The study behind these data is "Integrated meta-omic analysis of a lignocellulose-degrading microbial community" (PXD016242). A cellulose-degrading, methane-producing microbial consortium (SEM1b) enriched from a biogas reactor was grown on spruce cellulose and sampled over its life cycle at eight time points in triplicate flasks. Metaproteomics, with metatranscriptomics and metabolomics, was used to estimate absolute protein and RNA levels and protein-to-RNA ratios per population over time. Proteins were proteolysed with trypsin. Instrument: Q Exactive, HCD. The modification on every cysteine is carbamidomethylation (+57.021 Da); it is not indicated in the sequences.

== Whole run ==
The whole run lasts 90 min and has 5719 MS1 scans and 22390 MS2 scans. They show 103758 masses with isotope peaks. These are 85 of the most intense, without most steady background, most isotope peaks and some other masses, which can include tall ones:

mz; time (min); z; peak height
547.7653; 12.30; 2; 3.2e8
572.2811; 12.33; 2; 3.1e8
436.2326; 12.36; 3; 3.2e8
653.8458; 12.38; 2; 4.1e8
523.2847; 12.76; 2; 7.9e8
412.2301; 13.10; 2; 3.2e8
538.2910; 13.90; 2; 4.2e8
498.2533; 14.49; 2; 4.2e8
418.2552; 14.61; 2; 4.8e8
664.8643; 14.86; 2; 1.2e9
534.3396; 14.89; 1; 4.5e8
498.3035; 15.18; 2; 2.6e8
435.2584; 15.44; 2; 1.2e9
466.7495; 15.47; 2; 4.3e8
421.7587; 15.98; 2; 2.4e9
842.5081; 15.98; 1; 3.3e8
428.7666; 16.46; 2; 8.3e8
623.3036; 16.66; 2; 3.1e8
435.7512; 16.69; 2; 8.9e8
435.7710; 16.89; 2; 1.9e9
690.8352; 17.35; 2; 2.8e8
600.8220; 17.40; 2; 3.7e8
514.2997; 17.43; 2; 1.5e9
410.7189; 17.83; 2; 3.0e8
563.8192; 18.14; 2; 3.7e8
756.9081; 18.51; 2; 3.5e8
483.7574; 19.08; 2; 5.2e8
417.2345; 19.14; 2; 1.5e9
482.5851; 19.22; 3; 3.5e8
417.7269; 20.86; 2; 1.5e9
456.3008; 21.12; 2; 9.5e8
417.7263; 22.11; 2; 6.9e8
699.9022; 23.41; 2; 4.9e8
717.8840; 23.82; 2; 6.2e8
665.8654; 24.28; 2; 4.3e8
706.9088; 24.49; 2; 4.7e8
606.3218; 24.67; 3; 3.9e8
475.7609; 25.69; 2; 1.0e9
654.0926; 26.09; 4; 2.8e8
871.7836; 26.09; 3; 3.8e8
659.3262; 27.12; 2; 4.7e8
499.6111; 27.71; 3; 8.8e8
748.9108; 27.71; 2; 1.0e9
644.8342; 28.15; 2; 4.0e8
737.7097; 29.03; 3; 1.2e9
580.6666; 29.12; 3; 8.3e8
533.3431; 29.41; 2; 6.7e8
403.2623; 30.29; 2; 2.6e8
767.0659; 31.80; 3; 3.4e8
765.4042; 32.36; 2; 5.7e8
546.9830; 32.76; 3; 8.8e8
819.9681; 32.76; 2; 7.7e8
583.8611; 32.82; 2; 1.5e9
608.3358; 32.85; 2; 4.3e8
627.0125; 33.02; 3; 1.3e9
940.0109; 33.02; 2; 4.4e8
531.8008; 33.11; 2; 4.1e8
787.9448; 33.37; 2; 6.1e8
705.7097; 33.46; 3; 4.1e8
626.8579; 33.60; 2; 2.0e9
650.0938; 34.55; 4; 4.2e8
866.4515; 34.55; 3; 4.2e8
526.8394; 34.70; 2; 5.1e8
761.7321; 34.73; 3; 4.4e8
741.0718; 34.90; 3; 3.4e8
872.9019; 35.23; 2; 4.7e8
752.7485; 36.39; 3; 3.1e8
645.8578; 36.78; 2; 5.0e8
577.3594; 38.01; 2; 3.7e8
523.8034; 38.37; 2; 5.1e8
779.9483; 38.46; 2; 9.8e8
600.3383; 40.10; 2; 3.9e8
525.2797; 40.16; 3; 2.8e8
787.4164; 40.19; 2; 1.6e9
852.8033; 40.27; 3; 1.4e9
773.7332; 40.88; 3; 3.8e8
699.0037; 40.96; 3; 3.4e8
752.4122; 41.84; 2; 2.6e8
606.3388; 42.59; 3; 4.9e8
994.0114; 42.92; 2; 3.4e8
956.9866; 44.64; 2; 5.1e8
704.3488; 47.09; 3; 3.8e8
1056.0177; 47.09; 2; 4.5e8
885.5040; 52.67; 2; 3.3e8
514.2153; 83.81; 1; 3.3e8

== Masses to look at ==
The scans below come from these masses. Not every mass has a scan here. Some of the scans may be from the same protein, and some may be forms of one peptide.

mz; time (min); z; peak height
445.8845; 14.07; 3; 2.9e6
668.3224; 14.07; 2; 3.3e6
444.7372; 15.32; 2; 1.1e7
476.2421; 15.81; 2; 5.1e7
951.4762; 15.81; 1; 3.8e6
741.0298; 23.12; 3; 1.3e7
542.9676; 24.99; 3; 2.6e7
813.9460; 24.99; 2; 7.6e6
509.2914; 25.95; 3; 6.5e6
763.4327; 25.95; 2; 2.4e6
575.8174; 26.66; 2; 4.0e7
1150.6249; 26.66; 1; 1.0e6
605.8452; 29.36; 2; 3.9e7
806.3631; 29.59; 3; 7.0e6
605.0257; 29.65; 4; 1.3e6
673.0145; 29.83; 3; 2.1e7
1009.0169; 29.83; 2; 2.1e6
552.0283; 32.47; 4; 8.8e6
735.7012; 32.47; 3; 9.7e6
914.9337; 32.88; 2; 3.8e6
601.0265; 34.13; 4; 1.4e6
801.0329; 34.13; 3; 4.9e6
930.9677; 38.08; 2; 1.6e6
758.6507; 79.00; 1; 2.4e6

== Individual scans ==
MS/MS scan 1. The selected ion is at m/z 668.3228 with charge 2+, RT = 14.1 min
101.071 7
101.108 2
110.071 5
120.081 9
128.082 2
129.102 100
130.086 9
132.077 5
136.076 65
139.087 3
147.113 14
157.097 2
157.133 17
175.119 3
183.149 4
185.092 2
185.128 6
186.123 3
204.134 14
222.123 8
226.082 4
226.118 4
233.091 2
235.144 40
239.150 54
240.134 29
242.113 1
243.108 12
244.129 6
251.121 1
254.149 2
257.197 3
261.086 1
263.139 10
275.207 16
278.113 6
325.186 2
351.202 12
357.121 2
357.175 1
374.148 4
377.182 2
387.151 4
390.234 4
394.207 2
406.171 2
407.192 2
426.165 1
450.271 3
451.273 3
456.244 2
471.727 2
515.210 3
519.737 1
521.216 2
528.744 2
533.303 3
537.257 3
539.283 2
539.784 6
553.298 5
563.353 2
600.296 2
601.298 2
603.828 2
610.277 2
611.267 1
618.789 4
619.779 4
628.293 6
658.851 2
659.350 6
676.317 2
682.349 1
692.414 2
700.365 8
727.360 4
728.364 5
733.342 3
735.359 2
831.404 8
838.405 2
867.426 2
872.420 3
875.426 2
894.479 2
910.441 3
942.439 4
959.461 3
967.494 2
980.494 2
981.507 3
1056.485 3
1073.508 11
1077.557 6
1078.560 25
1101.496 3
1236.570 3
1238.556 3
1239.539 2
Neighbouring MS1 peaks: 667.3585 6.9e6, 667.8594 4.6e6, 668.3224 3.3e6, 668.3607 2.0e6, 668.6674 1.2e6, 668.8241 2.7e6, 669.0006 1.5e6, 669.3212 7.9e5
Annotation:
y1 147.11
y2 275.21
y3 390.23
y4 553.30
y5 700.37
y6 831.40
y7 959.46
y8 1073.51
y8²⁺ 537.26
y9 1236.57
y9²⁺ 618.79
b2 263.14
b3 377.18
y1-H2O 129.10
y1-NH3 130.09
y2-H2O 257.20
y5-H2O 682.35
y7-NH3 942.44
y7-NH3²⁺ 471.73
y8-NH3 1056.49
y8-NH3²⁺ 528.74
y9-NH3²⁺ 610.28
a2 235.14
internal-NQM 374.15
internal-YNQ 406.17
internal-YDK 407.19
internal-FYD 426.17
internal-NQMF 521.22
imm(Q) 101.07
imm(K) 101.11
imm(F) 120.08
imm(Y) 136.08
What it could be: {"VYNQMFYDKK": 0.99}

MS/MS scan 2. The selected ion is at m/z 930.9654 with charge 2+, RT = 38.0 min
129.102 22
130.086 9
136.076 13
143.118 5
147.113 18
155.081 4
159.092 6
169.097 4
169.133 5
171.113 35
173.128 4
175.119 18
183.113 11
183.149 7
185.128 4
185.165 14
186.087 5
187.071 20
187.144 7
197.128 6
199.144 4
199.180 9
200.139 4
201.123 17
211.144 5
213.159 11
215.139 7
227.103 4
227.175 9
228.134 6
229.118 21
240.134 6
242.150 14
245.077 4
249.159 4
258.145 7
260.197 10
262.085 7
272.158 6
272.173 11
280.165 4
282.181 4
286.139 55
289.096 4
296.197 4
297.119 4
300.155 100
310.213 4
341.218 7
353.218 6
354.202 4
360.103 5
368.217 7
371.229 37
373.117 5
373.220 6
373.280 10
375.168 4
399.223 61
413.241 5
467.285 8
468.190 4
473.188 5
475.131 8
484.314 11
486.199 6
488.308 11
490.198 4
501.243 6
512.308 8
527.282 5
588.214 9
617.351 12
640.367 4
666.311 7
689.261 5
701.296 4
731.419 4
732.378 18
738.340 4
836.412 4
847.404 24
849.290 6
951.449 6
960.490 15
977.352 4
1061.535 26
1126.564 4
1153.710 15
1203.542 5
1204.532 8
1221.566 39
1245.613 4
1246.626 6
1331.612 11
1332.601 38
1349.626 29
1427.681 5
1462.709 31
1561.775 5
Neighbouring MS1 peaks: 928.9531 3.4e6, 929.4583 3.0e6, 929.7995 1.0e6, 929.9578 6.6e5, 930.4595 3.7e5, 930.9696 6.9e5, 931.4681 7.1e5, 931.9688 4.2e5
Annotation:
y1 147.11
y2 260.20
y3 373.28
y4 488.31
y5 617.35
y6 732.38
y7 847.40
y8 960.49
y9 1061.54
y10 1221.57
y11 1349.63
y12 1462.71
y13 1561.78
b2 171.11
b3 300.16
b4 399.22
b5 512.31
b6 640.37
y1-H2O 129.10
y1-NH3 130.09
y10-NH3 1204.53
y11-H2O 1331.61
y11-NH3 1332.60
y11-H2O²⁺ 666.31
a2 143.12
a3 272.16
a4 371.23
a5 484.31
internal-VI-CO 185.17
internal-GE 187.07
internal-TI-CO 187.14
internal-TI-H2O 197.13
internal-LI-CO 199.18
internal-EV-CO 201.12
internal-VI 213.16
internal-TI 215.14
internal-LI 227.18
internal-EV 229.12
internal-IQ 242.15
internal-DE 245.08
internal-CT 262.09
internal-GEV 286.14
internal-QC 289.10
internal-VIQ 341.22
internal-DDE 360.10
internal-CTI 375.17
internal-IDDE 473.19
internal-DDED 475.13
internal-CTID 490.20
What it could be: {"IGEVIQCTIDDEDLIK": 0.99}

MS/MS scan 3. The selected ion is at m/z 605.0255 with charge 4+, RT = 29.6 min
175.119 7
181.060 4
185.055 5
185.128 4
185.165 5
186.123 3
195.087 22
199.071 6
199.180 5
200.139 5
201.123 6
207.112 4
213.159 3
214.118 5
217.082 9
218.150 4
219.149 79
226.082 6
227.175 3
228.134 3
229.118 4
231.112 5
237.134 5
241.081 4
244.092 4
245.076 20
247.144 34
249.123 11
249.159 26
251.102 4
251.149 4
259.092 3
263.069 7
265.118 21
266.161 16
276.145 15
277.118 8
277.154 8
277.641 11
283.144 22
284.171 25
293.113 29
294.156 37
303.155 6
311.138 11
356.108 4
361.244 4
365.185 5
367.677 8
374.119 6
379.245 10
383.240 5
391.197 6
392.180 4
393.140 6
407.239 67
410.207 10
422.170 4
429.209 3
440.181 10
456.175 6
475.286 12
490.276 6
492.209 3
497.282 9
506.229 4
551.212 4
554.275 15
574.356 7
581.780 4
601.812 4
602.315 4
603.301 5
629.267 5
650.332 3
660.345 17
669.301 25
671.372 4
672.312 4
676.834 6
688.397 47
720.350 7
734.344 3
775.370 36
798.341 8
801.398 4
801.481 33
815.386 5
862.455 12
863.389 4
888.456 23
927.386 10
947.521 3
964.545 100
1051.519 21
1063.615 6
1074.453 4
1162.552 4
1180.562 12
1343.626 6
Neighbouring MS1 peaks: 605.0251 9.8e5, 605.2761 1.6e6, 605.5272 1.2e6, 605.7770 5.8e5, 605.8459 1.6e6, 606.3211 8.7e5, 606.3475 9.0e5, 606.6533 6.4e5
Annotation:
y2 284.17
y3 383.24
y4 497.28
y5 660.35
y6 775.37
y7 888.46
y8 1051.52
y9 1180.56
y10 1343.63
y10²⁺ 672.31
b2 195.09
b3 294.16
b4 407.24
b5 554.28
b5²⁺ 277.64
b6 669.30
b7 798.34
b8 927.39
b9 1074.45
y9-H2O 1162.55
y9-H2O²⁺ 581.78
b3-H2O 276.15
b5-CH4SO 490.28
b7-CH4SO 734.34
b8-CH4SO 863.39
a3 266.16
a4 379.25
internal-DEE-H2O 356.11
internal-DEE 374.12
internal-YID 392.18
internal-DYN 393.14
internal-EFY-H2O 422.17
internal-EFY 440.18
internal-YEY 456.18
internal-DYNV 492.21
What it could be: {"HGVIM[+15.9949]DEEFYEYIDYNVHK": 0.99}
Likely co-fragmented peptide: FVYINVNTLK, charge 2, m/z 605.84; its peaks: b2 247.14, y3 361.24, b3 410.21, y4 475.29, y5 574.36, y6 688.40, y7 801.48, y8 964.55, y9 1063.62

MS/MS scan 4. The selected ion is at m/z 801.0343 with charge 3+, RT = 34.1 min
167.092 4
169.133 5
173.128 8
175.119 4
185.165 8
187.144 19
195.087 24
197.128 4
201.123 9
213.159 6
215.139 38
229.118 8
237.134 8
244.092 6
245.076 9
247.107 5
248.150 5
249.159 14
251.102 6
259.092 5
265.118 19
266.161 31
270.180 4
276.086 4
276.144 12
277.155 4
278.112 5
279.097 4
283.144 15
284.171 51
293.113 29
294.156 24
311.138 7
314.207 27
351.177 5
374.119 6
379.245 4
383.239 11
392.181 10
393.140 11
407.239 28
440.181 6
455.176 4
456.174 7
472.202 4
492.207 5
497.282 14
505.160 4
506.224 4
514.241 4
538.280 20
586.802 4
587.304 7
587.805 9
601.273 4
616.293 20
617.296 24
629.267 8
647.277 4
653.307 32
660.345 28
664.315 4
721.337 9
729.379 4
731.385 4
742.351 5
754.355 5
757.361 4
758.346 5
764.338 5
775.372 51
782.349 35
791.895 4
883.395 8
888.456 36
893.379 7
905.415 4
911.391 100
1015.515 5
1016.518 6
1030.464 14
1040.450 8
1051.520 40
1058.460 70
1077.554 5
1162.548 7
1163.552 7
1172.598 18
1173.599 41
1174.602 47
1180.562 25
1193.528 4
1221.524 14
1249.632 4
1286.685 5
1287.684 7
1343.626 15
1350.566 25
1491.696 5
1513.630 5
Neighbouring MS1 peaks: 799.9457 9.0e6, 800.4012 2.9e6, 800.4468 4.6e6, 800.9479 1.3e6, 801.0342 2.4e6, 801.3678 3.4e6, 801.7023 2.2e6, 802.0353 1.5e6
Compared with scan 3, the neutral mass is about 15.99 Da lighter. The peaks in common include that scan's y3, y4, y5, y6, y7, y8, y9 and y10. Shifted by that mass: scan 3's b5 to 538.28, b6 to 653.31, b7 to 782.35, b8 to 911.39, b9 to 1058.46.
Annotation:
y2 284.17
y3 383.24
y4 497.28
y5 660.35
y6 775.37
y7 888.46
y8 1051.52
y9 1180.56
y10 1343.63
b2 195.09
b3 294.16
b4 407.24
b5 538.28
b6 653.31
b7 782.35
b8 911.39
b9 1058.46
b10 1221.52
b11 1350.57
b12 1513.63
y6-H2O 757.36
y6-NH3 758.35
y9-H2O 1162.55
b3-H2O 276.14
b7-H2O 764.34
b8-H2O 893.38
b9-H2O 1040.45
a2 167.09
a3 266.16
a4 379.25
a7 754.36
a8 883.40
a9 1030.46
a10 1193.53
internal-VI-CO 185.17
internal-ID-CO 201.12
internal-VI 213.16
internal-ID 229.12
internal-VH 237.13
internal-DE 245.08
internal-YI-CO 249.16
internal-DY-CO 251.10
internal-EE 259.09
internal-YE-CO 265.12
internal-GVI 270.18
internal-YI 277.16
internal-YN 278.11
internal-DY 279.10
internal-FY-CO 283.14
internal-YE 293.11
internal-FY 311.14
internal-NVH 351.18
internal-DEE 374.12
internal-YID 392.18
internal-DYN 393.14
internal-EFY 440.18
internal-YEY 456.17
internal-DYNV 492.21
internal-MDEE 505.16
internal-IDYN 506.22
internal-YNVH 514.24
y9-H2O+i 1163.55
What it could be: {"HGVIMDEEFYEYIDYNVHK": 0.99}

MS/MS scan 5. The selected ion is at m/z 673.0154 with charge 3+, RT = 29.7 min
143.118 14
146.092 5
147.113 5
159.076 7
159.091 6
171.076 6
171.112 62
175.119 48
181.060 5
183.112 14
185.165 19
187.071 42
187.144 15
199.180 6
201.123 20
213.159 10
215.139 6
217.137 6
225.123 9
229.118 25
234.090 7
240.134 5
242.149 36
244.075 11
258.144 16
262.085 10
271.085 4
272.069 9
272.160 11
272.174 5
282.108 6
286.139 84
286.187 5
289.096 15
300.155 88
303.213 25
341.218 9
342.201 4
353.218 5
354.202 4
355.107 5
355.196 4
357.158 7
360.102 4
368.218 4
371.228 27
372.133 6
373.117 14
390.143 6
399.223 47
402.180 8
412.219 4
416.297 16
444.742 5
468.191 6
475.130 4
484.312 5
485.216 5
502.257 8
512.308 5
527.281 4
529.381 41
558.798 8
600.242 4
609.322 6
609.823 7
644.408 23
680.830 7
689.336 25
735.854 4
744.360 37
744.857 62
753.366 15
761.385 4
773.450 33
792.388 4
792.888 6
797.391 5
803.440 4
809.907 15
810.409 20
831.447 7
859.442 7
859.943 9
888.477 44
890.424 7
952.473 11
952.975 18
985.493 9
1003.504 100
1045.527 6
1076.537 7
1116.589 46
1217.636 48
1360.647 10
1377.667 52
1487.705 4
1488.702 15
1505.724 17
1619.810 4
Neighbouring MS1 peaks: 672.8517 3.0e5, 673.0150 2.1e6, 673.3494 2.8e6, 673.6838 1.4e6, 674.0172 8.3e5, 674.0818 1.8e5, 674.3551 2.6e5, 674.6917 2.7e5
Relative to scan 2, the neutral mass is about 156.11 Da heavier. The peaks in common include that scan's b2, b3, b4 and b5. Shifted by that mass: scan 2's y1 to 303.21 (y2 here), y2 to 416.30 (y3 here), y3 to 529.38 (y4 here), y4 to 644.41 (y5 here), y5 to 773.45 (y6 here).
Annotation:
y1 175.12
y2 303.21
y3 416.30
y4 529.38
y5 644.41
y6 773.45
y7 888.48
y7²⁺ 444.74
y8 1003.50
y8²⁺ 502.26
y9 1116.59
y9²⁺ 558.80
y10 1217.64
y10²⁺ 609.32
y11 1377.67
y11²⁺ 689.34
y12 1505.72
y12²⁺ 753.37
y13²⁺ 809.91
y14²⁺ 859.44
y16²⁺ 952.47
b2 171.11
b3 300.16
b4 399.22
b5 512.31
y2-NH3 286.19
y8-H2O 985.49
y11-NH3 1360.65
y11-NH3²⁺ 680.83
y12-H2O 1487.71
y12-NH3 1488.70
y12-H2O²⁺ 744.36
y12-NH3²⁺ 744.86
a2 143.12
a3 272.16
a4 371.23
a5 484.31
internal-GE-CO 159.08
internal-VI-CO 185.17
internal-GE 187.07
internal-TI-CO 187.14
internal-EV-CO 201.12
internal-VI 213.16
internal-TI 215.14
internal-EV 229.12
internal-CT-CO 234.09
internal-IQ 242.15
internal-CT-H2O 244.08
internal-CT 262.09
internal-GEV 286.14
internal-QC 289.10
internal-VIQ 341.22
internal-EVI 342.20
internal-DDE 360.10
internal-QCT-H2O 372.13
internal-QCT 390.14
internal-IQC 402.18
internal-DDED 475.13
y10²⁺+i 609.82
y13²⁺+i 810.41
y14²⁺+i 859.94
y16²⁺+i 952.98
What it could be: {"IGEVIQCTIDDEDLIKR": 0.99}

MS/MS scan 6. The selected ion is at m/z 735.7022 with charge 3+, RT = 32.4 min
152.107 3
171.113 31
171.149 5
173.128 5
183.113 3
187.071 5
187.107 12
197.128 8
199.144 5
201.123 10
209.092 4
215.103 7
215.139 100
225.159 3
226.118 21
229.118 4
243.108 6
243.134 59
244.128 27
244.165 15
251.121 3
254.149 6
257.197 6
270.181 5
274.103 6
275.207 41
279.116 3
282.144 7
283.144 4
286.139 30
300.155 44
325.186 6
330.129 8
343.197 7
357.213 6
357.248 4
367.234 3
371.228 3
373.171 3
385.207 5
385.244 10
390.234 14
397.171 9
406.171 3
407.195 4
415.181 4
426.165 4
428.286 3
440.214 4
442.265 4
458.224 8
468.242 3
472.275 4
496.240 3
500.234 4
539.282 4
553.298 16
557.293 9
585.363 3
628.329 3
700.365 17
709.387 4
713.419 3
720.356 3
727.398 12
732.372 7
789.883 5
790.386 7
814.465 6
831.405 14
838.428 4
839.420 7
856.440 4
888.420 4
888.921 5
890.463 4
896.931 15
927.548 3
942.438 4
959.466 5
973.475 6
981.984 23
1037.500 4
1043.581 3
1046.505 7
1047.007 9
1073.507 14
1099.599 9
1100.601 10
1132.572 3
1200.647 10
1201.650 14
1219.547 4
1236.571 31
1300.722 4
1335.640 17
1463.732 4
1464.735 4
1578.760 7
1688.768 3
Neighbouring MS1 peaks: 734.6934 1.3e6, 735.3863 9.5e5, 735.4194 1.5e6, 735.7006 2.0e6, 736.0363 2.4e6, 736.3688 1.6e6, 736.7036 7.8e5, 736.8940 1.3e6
Relative to scan 1, this peptide measures about 869.45 Da heavier. Shared peaks include scan 1's y2, y3, y4, y5, y6, y7, y8 and y9.
Annotation:
y2 275.21
y3 390.23
y4 553.30
y5 700.37
y6 831.41
y7 959.47
y8 1073.51
y9 1236.57
y10 1335.64
y11 1463.73
y11²⁺ 732.37
y12 1578.76
y12²⁺ 789.88
y13²⁺ 839.42
y14²⁺ 896.93
y16²⁺ 981.98
y17²⁺ 1046.51
b2 243.13
b3 300.16
y2-H2O 257.20
y3-NH3²⁺ 187.11
y7-NH3 942.44
y9-NH3 1219.55
y14-NH3²⁺ 888.42
y16-NH3²⁺ 973.48
y17-H2O²⁺ 1037.50
b3-H2O 282.14
a2 215.14
internal-GI 171.11
internal-EG 187.07
internal-ID-CO 201.12
internal-DV 215.10
internal-ID 229.12
internal-NQ 243.11
internal-DK 244.13
internal-MF-CO 251.12
internal-MF 279.12
internal-GID 286.14
internal-DVD 330.13
internal-VDK 343.20
internal-GIDV 385.21
internal-YNQ 406.17
internal-YDK 407.20
internal-EGID 415.18
internal-FYD 426.17
internal-VDKV 442.27
internal-DVDK 458.22
y12²⁺+i 790.39
y14-NH3²⁺+i 888.92
y17²⁺+i 1047.01
y11+i 1464.74
What it could be: {"LEGIDVDKVYNQMFYDKK": 0.99}

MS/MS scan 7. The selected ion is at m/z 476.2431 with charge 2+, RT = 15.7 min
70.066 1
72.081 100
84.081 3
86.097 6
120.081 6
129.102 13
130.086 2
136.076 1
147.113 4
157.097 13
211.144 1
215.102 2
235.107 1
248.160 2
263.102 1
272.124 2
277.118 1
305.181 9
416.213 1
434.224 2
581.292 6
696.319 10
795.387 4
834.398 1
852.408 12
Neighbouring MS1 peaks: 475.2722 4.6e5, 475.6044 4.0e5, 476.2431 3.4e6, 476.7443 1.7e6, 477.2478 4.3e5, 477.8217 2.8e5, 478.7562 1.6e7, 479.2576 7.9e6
Annotation:
y1 147.11
y2 248.16
y3 305.18
y4 434.22
y5 581.29
y6 696.32
y7 795.39
y8 852.41
b2 157.10
y1-NH3 130.09
y4-H2O 416.21
y8-H2O 834.40
a2 129.10
internal-VD 215.10
internal-DF-CO 235.11
internal-DF 263.10
internal-GVD 272.12
internal-FE 277.12
imm(V) 72.08
imm(K-NH3) 84.08
imm(F) 120.08
What it could be: {"VGVDFEGTK": 0.99}

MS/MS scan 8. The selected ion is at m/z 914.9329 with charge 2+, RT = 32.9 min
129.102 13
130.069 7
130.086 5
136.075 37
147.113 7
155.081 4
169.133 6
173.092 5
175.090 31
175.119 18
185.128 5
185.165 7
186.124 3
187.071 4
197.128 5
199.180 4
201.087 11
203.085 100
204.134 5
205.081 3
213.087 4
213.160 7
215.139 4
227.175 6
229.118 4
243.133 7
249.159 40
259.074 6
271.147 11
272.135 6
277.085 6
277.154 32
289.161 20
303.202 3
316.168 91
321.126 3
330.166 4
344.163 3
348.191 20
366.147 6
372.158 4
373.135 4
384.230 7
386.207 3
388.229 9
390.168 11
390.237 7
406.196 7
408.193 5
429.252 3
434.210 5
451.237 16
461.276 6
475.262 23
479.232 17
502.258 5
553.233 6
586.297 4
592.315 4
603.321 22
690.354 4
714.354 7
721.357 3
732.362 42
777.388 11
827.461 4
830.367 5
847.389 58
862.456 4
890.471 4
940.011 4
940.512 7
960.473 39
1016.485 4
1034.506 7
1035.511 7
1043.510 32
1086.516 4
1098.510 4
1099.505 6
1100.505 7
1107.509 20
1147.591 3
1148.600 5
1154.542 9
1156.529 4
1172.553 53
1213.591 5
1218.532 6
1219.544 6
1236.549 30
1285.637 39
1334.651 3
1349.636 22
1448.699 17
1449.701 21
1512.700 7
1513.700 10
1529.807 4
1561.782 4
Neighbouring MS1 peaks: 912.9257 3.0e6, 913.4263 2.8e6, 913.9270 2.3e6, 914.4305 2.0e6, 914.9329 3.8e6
Annotation:
y1 175.12
y2 289.16
y3 388.23
y4 475.26
y5 603.32
y6 732.36
y7 847.39
y8 960.47
y9 1107.51
y10 1236.55
y11 1349.64
y12 1512.70
b2 203.09
b3 316.17
b4 479.23
b5 592.32
b6 721.36
y2-NH3 272.14
y5-NH3 586.30
y6-H2O 714.35
y7-NH3 830.37
y9-CH4SO 1043.51
y10-CH4SO 1172.55
y10-H2O 1218.53
y11-CH4SO 1285.64
y12-CH4SO 1448.70
y13-CH4SO 1561.78
a2 175.09
a4 451.24
internal-AL 185.13
internal-LE-CO 215.14
internal-ID 229.12
internal-LE 243.13
internal-LY-CO 249.16
internal-EM[+15.9949]-H2O 259.07
internal-EM[+15.9949] 277.09
internal-LY 277.15
internal-ALY 348.19
internal-LEM[+15.9949]-H2O 372.16
internal-DEQ 373.14
internal-LEM[+15.9949] 390.17
internal-LYL 390.24
internal-YLE 406.20
internal-ALYL 461.28
internal-YLEM[+15.9949] 553.23
imm(Y) 136.08
y10-H2O+i 1219.54
y12-CH4SO+i 1449.70
y12+i 1513.70
What it could be: {"MALYLEM[+15.9949]IDEQSVNR via the M+1 peak": 0.99}

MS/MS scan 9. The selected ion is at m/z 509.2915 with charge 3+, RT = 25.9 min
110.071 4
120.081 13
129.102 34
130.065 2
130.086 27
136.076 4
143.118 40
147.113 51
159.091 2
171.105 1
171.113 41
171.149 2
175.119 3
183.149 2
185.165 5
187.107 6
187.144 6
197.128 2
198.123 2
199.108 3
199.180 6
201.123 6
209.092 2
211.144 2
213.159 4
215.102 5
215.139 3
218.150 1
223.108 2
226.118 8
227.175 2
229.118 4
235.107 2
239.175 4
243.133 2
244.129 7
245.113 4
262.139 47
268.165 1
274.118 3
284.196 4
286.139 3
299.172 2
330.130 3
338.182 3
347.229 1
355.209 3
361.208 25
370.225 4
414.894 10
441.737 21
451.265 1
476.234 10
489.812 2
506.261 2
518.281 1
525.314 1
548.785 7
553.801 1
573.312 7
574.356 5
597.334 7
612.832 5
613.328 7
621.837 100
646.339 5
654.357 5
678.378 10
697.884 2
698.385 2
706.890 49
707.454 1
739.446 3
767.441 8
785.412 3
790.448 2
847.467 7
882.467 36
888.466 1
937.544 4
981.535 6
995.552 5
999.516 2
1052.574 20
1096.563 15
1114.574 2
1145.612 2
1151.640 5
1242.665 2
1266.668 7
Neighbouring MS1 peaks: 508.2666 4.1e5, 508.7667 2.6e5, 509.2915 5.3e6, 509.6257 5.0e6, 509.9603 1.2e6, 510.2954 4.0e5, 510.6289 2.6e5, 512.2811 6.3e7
Annotation:
y1 147.11
y2 262.14
y3 361.21
y4 476.23
y6 646.34
y8 888.47
y10 1145.61
y10²⁺ 573.31
y11 1242.67
y11²⁺ 621.84
y11³⁺ 414.89
y12²⁺ 678.38
y13²⁺ 706.89
b2 171.11
b3 284.20
b9 937.54
y1-H2O 129.10
y1-NH3 130.09
y2-H2O 244.13
y2-NH3 245.11
y11-H2O²⁺ 612.83
y11-NH3²⁺ 613.33
y13-H2O²⁺ 697.88
a2 143.12
internal-LP-CO 183.15
internal-DV-CO 187.11
internal-PT 199.11
internal-ID-CO 201.12
internal-LP 211.14
internal-DV 215.10
internal-LE-CO 215.14
internal-ID 229.12
internal-LE 243.13
internal-GLP 268.17
internal-GID 286.14
internal-DVD 330.13
internal-PTR 355.21
internal-PTRLE 597.33
internal-PTRLEG 654.36
y13-H2O²⁺+i 698.39
What it could be: {"IGLPTRLEGIDVDK": 0.99}

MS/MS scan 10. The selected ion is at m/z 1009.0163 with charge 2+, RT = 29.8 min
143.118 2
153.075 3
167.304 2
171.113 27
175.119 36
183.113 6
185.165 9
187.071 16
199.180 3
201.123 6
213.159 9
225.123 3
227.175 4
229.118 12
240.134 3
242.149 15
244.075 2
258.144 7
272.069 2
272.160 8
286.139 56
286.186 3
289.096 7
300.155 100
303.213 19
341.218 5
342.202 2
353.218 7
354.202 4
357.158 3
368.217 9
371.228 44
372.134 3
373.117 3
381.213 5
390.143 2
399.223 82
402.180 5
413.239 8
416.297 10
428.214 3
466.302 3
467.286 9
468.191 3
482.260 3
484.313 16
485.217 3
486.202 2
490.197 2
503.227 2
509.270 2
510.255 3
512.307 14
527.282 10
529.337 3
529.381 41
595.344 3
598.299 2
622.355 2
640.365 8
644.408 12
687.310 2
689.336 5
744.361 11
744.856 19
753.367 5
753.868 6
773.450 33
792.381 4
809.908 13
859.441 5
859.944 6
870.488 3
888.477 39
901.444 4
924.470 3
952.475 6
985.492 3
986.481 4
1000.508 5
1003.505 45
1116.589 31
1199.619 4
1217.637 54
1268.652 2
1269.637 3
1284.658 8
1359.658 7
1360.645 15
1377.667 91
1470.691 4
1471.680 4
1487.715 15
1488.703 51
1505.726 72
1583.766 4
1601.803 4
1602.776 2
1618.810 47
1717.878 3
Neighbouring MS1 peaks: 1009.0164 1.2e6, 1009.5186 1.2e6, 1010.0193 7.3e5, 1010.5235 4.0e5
The same neutral mass as scan 5, in a different charge state and at about the same time. Shared peaks include that scan's y10, y11, y11²⁺, y12, y12²⁺, y13²⁺, y14²⁺ and y16²⁺.
Annotation:
y1 175.12
y2 303.21
y3 416.30
y4 529.38
y5 644.41
y6 773.45
y7 888.48
y8 1003.51
y9 1116.59
y10 1217.64
y11 1377.67
y11²⁺ 689.34
y12 1505.73
y12²⁺ 753.37
y13 1618.81
y13²⁺ 809.91
y14 1717.88
y14²⁺ 859.44
y16²⁺ 952.48
b2 171.11
b3 300.16
b4 399.22
b5 512.31
b6 640.37
b8 901.44
y2-NH3 286.19
y8-H2O 985.49
y8-NH3 986.48
y10-H2O 1199.62
y11-H2O 1359.66
y11-NH3 1360.65
y12-H2O 1487.72
y12-NH3 1488.70
y12-H2O²⁺ 744.36
y12-NH3²⁺ 744.86
b4-H2O 381.21
b6-H2O 622.36
a2 143.12
a3 272.16
a4 371.23
a5 484.31
prec-NH3²⁺ 1000.51
internal-VI-CO 185.17
internal-GE 187.07
internal-LI-CO 199.18
internal-EV-CO 201.12
internal-VI 213.16
internal-LI 227.18
internal-EV 229.12
internal-IQ 242.15
internal-GEV 286.14
internal-QC 289.10
internal-VIQ 341.22
internal-EVI 342.20
internal-QCT-H2O 372.13
internal-QCT 390.14
internal-IQC 402.18
internal-CTID 490.20
internal-IQCT 503.23
y12²⁺+i 753.87
y14²⁺+i 859.94
What it could be: {"IGEVIQCTIDDEDLIKR": 0.99}

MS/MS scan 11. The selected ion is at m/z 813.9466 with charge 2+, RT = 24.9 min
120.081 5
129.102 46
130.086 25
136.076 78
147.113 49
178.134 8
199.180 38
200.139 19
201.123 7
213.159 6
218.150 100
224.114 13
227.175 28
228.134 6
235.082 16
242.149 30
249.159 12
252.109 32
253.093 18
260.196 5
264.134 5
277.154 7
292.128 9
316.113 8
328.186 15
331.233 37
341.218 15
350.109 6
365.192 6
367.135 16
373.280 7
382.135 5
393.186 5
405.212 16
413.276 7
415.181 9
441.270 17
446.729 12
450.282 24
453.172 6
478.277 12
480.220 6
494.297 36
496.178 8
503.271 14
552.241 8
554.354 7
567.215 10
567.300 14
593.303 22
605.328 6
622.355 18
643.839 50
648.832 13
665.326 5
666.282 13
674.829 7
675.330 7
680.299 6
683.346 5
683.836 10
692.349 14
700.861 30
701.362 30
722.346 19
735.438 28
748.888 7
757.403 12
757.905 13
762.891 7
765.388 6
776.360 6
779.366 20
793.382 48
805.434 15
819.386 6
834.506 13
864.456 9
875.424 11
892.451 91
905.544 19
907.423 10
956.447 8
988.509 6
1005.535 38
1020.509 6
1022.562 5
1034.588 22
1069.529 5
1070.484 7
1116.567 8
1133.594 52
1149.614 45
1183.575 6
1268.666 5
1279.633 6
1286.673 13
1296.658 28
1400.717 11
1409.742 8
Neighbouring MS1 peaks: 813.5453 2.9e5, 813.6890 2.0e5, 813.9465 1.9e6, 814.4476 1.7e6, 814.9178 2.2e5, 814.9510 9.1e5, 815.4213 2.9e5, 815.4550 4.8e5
Annotation:
y1 147.11
y2 218.15
y3 331.23
y4 494.30
y5 622.36
y6 735.44
y7 834.51
y8 905.54
y9 1034.59
y10 1149.61
y11 1286.67
y11²⁺ 643.84
y12 1400.72
y12²⁺ 700.86
y13²⁺ 757.40
b2 227.18
b3 341.22
b4 478.28
b5 593.30
b6 722.35
b7 793.38
b8 892.45
b8²⁺ 446.73
b9 1005.54
b9²⁺ 503.27
b10 1133.59
b10²⁺ 567.30
b11 1296.66
b11²⁺ 648.83
b12 1409.74
y1-H2O 129.10
y1-NH3 130.09
y2-H2O 200.14
y2-NH3 201.12
y5-NH3 605.33
y11-H2O 1268.67
y12-NH3²⁺ 692.35
y13-NH3²⁺ 748.89
b7-NH3 776.36
b8-NH3 875.42
b9-NH3 988.51
b10-NH3 1116.57
b11-NH3 1279.63
a2 199.18
a4 450.28
a7 765.39
a8 864.46
prec-NH3²⁺ 805.43
internal-VL 213.16
internal-NH-CO 224.11
internal-LN 228.13
internal-LQ 242.15
internal-YI-CO 249.16
internal-NH 252.11
internal-HD 253.09
internal-QY-CO 264.13
internal-YI 277.15
internal-QY 292.13
internal-DEA 316.11
internal-LNH 365.19
internal-NHD 367.14
internal-HDE 382.14
internal-LQY 405.21
internal-DEAV 415.18
internal-HDEA 453.17
internal-LNHD 480.22
internal-NHDE 496.18
imm(Y) 136.08
y12²⁺+i 701.36
y13²⁺+i 757.91
What it could be: {"ILNHDEAVLQYIAK": 0.99}

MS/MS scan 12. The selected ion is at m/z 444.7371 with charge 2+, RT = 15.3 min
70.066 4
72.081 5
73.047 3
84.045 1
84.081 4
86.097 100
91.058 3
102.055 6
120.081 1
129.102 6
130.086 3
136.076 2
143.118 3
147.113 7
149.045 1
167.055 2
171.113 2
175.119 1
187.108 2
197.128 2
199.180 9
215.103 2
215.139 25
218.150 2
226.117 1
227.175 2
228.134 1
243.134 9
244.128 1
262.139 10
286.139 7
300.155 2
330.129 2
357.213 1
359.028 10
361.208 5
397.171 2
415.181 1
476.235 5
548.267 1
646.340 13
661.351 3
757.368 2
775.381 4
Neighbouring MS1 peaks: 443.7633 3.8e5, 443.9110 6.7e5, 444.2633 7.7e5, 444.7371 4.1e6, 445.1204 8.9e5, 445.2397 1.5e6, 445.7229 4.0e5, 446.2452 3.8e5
Compared with scan 9, the neutral mass is about 637.39 Da lighter. The peaks in common include that scan's y1, y2, y3, y4 and y6. Moved by the same mass: that scan's b9 to 300.16 (b3 here).
Annotation:
y1 147.11
y2 262.14
y3 361.21
y4 476.24
y6 646.34
y7 775.38
b2 243.13
b3 300.16
y1-H2O 129.10
y1-NH3 130.09
y2-H2O 244.13
y7-H2O 757.37
a2 215.14
internal-GI-CO 143.12
internal-GI 171.11
internal-DV-CO 187.11
internal-DV 215.10
internal-GID 286.14
internal-DVD 330.13
internal-EGID 415.18
imm(V) 72.08
imm(E-H2O) 84.05
imm(K-NH3) 84.08
imm(L/I) 86.10
imm(E) 102.06
What it could be: {"LEGIDVDK": 0.99}

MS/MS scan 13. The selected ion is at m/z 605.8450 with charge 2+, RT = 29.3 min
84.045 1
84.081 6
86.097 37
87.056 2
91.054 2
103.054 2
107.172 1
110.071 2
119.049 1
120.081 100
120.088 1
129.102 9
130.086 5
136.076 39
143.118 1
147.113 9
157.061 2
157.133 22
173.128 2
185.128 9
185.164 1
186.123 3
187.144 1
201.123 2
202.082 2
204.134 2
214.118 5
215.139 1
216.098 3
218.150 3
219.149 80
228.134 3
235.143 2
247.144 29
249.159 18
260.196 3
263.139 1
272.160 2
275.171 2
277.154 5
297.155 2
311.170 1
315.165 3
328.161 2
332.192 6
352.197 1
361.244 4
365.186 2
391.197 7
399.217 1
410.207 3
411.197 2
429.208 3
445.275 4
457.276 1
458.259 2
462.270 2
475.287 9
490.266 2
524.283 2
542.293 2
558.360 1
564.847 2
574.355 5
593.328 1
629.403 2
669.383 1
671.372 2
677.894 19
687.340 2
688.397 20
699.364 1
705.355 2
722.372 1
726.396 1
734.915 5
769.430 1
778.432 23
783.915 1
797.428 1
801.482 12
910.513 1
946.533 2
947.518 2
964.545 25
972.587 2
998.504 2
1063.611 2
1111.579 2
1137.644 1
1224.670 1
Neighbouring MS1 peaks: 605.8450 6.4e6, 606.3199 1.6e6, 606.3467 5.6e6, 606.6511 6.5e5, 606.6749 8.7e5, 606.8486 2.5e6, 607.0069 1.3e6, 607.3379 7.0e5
Annotation:
y1 147.11
y2 260.20
y3 361.24
y4 475.29
y5 574.36
y6 688.40
y7 801.48
y8 964.55
y9 1063.61
b2 247.14
b3 410.21
y1-H2O 129.10
y1-NH3 130.09
y4-H2O 457.28
y4-NH3 458.26
y6-NH3 671.37
y8-H2O 946.53
y8-NH3 947.52
a2 219.15
internal-NV-CO 186.12
internal-TL-CO 187.14
internal-NV 214.12
internal-TL 215.14
internal-NT 216.10
internal-IN 228.13
internal-VY-CO 235.14
internal-YI-CO 249.16
internal-VY 263.14
internal-YI 277.15
internal-VNT-H2O 297.16
internal-VNT 315.17
internal-NVN 328.16
internal-YIN 391.20
internal-NVNT 429.21
internal-VYIN 490.27
imm(K-NH3) 84.08
imm(L/I) 86.10
imm(N) 87.06
imm(F) 120.08
imm(Y) 136.08
What it could be: {"FVYINVNTLK": 0.99}

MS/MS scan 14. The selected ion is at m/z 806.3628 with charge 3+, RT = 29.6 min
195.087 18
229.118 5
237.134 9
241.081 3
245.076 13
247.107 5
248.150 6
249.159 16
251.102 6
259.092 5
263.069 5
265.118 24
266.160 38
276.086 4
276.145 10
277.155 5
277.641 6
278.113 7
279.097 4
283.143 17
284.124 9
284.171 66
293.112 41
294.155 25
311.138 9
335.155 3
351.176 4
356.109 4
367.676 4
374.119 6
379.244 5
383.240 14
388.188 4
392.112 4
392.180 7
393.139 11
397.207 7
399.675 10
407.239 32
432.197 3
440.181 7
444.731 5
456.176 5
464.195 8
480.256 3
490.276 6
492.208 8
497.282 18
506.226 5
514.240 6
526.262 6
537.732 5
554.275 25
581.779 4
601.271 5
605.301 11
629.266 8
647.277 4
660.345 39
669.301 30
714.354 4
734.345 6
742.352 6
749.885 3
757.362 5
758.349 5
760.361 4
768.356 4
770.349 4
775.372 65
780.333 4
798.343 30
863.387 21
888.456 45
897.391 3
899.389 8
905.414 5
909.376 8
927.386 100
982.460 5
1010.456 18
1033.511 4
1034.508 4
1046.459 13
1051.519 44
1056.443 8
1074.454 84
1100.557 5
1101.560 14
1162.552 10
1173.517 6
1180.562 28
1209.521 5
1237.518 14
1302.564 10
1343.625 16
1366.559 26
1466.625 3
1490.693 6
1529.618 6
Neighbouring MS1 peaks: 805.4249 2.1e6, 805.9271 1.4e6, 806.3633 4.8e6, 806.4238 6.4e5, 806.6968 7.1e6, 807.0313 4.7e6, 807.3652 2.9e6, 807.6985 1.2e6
Same neutral mass as scan 3, at another charge and at about the same time. Recurring here: that scan's y3, y4, y5, y6, y7, y8, y9 and y10.
Annotation:
y2 284.17
y3 383.24
y4 497.28
y5 660.35
y6 775.37
y6²⁺ 388.19
y7 888.46
y7²⁺ 444.73
y8 1051.52
y8²⁺ 526.26
y9 1180.56
y10 1343.63
y11 1490.69
b2 195.09
b3 294.16
b4 407.24
b5 554.28
b5²⁺ 277.64
b6 669.30
b6²⁺ 335.16
b7 798.34
b7²⁺ 399.68
b8 927.39
b8²⁺ 464.20
b9 1074.45
b9²⁺ 537.73
b10 1237.52
b11 1366.56
b12 1529.62
y4-NH3 480.26
y6-H2O 757.36
y6-NH3 758.35
y8-H2O 1033.51
y9-H2O 1162.55
y9-H2O²⁺ 581.78
b3-H2O 276.15
b5-CH4SO 490.28
b6-CH4SO 605.30
b7-CH4SO 734.35
b7-H2O 780.33
b8-CH4SO 863.39
b8-H2O 909.38
b9-CH4SO 1010.46
b9-H2O 1056.44
b10-CH4SO 1173.52
b11-CH4SO 1302.56
a3 266.16
a4 379.24
a7 770.35
a8 899.39
a9 1046.46
a10 1209.52
internal-ID 229.12
internal-VH 237.13
internal-EE-H2O 241.08
internal-DE 245.08
internal-YI-CO 249.16
internal-DY-CO 251.10
internal-EE 259.09
internal-M[+15.9949]D 263.07
internal-YE-CO 265.12
internal-YI 277.16
internal-YN 278.11
internal-DY 279.10
internal-FY-CO 283.14
internal-YE 293.11
internal-FY 311.14
internal-NVH 351.18
internal-DEE-H2O 356.11
internal-DEE 374.12
internal-M[+15.9949]DE 392.11
internal-YID 392.18
internal-DYN 393.14
internal-EFY 440.18
internal-YEY 456.18
internal-DYNV 492.21
internal-IDYN 506.23
internal-YNVH 514.24
y8-H2O+i 1034.51
What it could be: {"HGVIM[+15.9949]DEEFYEYIDYNVHK": 0.99}

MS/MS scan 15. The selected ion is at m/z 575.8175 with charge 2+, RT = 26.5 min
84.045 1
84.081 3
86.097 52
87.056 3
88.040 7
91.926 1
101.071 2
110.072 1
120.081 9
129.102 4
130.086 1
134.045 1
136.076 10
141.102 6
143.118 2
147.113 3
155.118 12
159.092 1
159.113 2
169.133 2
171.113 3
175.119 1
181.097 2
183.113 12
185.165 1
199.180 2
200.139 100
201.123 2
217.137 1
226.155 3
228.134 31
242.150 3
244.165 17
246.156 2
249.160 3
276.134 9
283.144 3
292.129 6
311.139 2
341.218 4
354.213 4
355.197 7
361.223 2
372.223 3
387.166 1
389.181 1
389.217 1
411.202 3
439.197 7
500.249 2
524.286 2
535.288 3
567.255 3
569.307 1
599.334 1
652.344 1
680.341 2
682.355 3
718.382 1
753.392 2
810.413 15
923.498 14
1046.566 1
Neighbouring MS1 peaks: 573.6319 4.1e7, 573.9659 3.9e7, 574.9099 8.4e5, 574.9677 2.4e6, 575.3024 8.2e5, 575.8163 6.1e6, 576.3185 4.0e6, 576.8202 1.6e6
Annotation:
y1 147.11
y2 244.17
y3 372.22
y4 535.29
y5 682.36
y6 753.39
y7 810.41
y8 923.50
b2 228.13
b3 341.22
y1-H2O 129.10
y1-NH3 130.09
y2-H2O 226.16
y3-H2O 354.21
y3-NH3 355.20
a1 87.06
a2 200.14
internal-IG-CO 143.12
internal-IG 171.11
internal-IGA 242.15
internal-GAF 276.13
internal-FY-CO 283.14
internal-YQ 292.13
internal-FY 311.14
internal-YQP 389.18
internal-IGAF 389.22
internal-FYQ 439.20
imm(Q-NH3) 84.05
imm(K-NH3) 84.08
imm(L/I) 86.10
imm(Q) 101.07
imm(F) 120.08
imm(Y) 136.08
What it could be: {"NIIGAFYQPK": 0.99}

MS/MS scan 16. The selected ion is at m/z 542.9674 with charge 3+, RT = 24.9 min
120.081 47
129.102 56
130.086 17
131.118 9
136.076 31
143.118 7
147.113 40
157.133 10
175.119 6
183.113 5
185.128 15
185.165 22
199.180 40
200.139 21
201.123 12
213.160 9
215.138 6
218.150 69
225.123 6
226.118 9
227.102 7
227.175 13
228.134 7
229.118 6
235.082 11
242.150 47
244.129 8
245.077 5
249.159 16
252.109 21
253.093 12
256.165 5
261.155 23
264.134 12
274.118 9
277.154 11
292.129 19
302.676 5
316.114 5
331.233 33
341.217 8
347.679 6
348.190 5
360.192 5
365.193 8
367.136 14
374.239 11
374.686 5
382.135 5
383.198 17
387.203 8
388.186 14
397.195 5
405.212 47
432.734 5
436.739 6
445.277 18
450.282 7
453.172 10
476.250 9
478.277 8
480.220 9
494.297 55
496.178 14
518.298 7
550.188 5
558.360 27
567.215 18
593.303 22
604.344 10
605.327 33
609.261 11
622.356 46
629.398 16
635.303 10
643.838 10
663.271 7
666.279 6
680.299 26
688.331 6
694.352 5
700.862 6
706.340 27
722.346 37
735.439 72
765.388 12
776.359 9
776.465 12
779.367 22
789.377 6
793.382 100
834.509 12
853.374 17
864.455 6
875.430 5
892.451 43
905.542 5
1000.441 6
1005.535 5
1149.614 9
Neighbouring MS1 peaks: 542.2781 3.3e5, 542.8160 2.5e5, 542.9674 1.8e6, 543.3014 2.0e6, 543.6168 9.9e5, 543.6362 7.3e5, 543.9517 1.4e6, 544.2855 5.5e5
Same neutral mass as scan 11, in a different charge state and at about the same time. The peaks in common include scan 11's y4, y5, y6, y7, y8, y10, y11²⁺ and y12²⁺.
Annotation:
y1 147.11
y2 218.15
y3 331.23
y4 494.30
y5 622.36
y6 735.44
y7 834.51
y8 905.54
y10 1149.61
y11²⁺ 643.84
y12²⁺ 700.86
b2 227.18
b3 341.22
b4 478.28
b5 593.30
b6 722.35
b7 793.38
b7²⁺ 397.20
b8 892.45
b9 1005.54
y1-H2O 129.10
y1-NH3 130.09
y2-H2O 200.14
y2-NH3 201.12
y5-NH3 605.33
b7-NH3 776.36
b7-H2O²⁺ 388.19
b8-NH3 875.43
a2 199.18
a4 450.28
a6 694.35
a7 765.39
a8 864.46
internal-IA-CO 157.13
internal-IA 185.13
internal-VL-CO 185.17
internal-VL 213.16
internal-LN 228.13
internal-LQ 242.15
internal-DE 245.08
internal-YI-CO 249.16
internal-NH 252.11
internal-HD 253.09
internal-QY-CO 264.13
internal-YI 277.15
internal-QY 292.13
internal-DEA 316.11
internal-YIA 348.19
internal-LNH 365.19
internal-NHD 367.14
internal-HDE 382.14
internal-LQY 405.21
internal-HDEA 453.17
internal-QYIA 476.25
internal-LNHD 480.22
internal-NHDE 496.18
internal-LQYI 518.30
imm(Y) 136.08
What it could be: {"ILNHDEAVLQYIAK": 0.99}

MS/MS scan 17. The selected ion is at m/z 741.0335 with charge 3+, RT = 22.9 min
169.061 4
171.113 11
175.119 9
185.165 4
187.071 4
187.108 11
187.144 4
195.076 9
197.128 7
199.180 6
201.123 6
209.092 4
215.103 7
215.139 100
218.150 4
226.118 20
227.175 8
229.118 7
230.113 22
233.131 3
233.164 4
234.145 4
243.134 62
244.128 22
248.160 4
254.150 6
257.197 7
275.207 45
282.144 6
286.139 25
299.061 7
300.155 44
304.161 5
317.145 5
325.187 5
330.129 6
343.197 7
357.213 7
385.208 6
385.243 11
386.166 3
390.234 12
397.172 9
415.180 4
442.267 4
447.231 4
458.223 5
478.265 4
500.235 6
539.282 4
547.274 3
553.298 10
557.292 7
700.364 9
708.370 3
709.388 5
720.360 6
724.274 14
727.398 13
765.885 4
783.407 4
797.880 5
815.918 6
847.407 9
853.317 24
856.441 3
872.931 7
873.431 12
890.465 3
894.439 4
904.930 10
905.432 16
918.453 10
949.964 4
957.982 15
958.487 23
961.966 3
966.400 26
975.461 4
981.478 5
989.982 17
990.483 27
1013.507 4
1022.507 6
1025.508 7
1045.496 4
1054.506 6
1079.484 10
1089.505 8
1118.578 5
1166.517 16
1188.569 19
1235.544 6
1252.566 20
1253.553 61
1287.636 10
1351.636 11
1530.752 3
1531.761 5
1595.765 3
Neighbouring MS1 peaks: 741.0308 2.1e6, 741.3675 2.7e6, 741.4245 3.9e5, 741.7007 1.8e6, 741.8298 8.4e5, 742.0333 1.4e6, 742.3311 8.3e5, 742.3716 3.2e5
Compared with scan 6, this peptide measures about 15.99 Da heavier. The peaks in common include that scan's b2, b3, y2, y3, y4 and y5. Shifted by that mass: scan 6's y6 to 847.41, y7 to 975.46, y8 to 1089.51, y9 to 1252.57, y10 to 1351.64.
Annotation:
y2 275.21
y3 390.23
y4 553.30
y5 700.36
y6 847.41
y7 975.46
y8 1089.51
y9 1252.57
y10 1351.64
y12²⁺ 797.88
y14²⁺ 904.93
y16²⁺ 989.98
y17²⁺ 1054.51
b2 243.13
b3 300.16
y2-H2O 257.20
y3-NH3²⁺ 187.11
y6-CH4SO 783.41
y8-CH4SO 1025.51
y9-CH4SO 1188.57
y9-NH3 1235.54
y10-CH4SO 1287.64
y12-CH4SO 1530.75
y12-CH4SO²⁺ 765.89
y14-CH4SO²⁺ 872.93
y16-CH4SO²⁺ 957.98
y17-CH4SO²⁺ 1022.51
y17-H2O²⁺ 1045.50
b3-H2O 282.14
a2 215.14
internal-GID 286.14
internal-DVD 330.13
internal-VDK 343.20
internal-GIDV 385.21
internal-EGID 415.18
internal-VDKV 442.27
internal-DVDK 458.22
y14-CH4SO²⁺+i 873.43
y14²⁺+i 905.43
y16-CH4SO²⁺+i 958.49
y16²⁺+i 990.48
y12-CH4SO+i 1531.76
What it could be: {"LEGIDVDKVYNQM[+15.9949]FYDKK": 0.99}

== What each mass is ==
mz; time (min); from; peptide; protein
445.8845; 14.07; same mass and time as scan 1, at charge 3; VYNQMFYDKK; aroB
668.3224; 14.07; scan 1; VYNQMFYDKK; aroB
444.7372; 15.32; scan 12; LEGIDVDK; aroB
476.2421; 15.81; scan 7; VGVDFEGTK; aroB
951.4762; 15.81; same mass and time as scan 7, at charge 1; VGVDFEGTK; aroB
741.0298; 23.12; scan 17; LEGIDVDKVYNQM[+15.9949]FYDKK; aroB
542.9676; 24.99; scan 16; ILNHDEAVLQYIAK; aroB
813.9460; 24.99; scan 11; ILNHDEAVLQYIAK; aroB
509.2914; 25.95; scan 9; IGLPTRLEGIDVDK; aroB
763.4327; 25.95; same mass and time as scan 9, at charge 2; IGLPTRLEGIDVDK; aroB
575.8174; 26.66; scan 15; NIIGAFYQPK; aroB
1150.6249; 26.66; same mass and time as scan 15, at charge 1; NIIGAFYQPK; aroB
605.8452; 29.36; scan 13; FVYINVNTLK; aroB
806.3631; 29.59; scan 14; HGVIM[+15.9949]DEEFYEYIDYNVHK; aroB
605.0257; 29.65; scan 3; HGVIM[+15.9949]DEEFYEYIDYNVHK; aroB
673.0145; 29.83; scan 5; IGEVIQCTIDDEDLIKR; aroB
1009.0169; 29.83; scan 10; IGEVIQCTIDDEDLIKR; aroB
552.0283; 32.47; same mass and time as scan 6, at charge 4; LEGIDVDKVYNQMFYDKK; aroB
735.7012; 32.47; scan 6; LEGIDVDKVYNQMFYDKK; aroB
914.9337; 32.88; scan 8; MALYLEM[+15.9949]IDEQSVNR via the M+1 peak; aroB
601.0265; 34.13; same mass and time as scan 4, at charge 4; HGVIMDEEFYEYIDYNVHK; aroB
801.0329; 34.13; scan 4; HGVIMDEEFYEYIDYNVHK; aroB
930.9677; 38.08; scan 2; IGEVIQCTIDDEDLIK; aroB
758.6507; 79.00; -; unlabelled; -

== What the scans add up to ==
- Scans 1, 2, 3, 4, 5, 6, 7, 8, 9, 10, 11, 12, 13, 14, 15, 16 and 17: 12 peptides of 3-dehydroquinate synthase (aroB, A3DDJ2, Acetivibrio thermocellus). These scans cover residues 143-171, 188-220, 277-291, 299-322 and 337-353 of its 360 residues.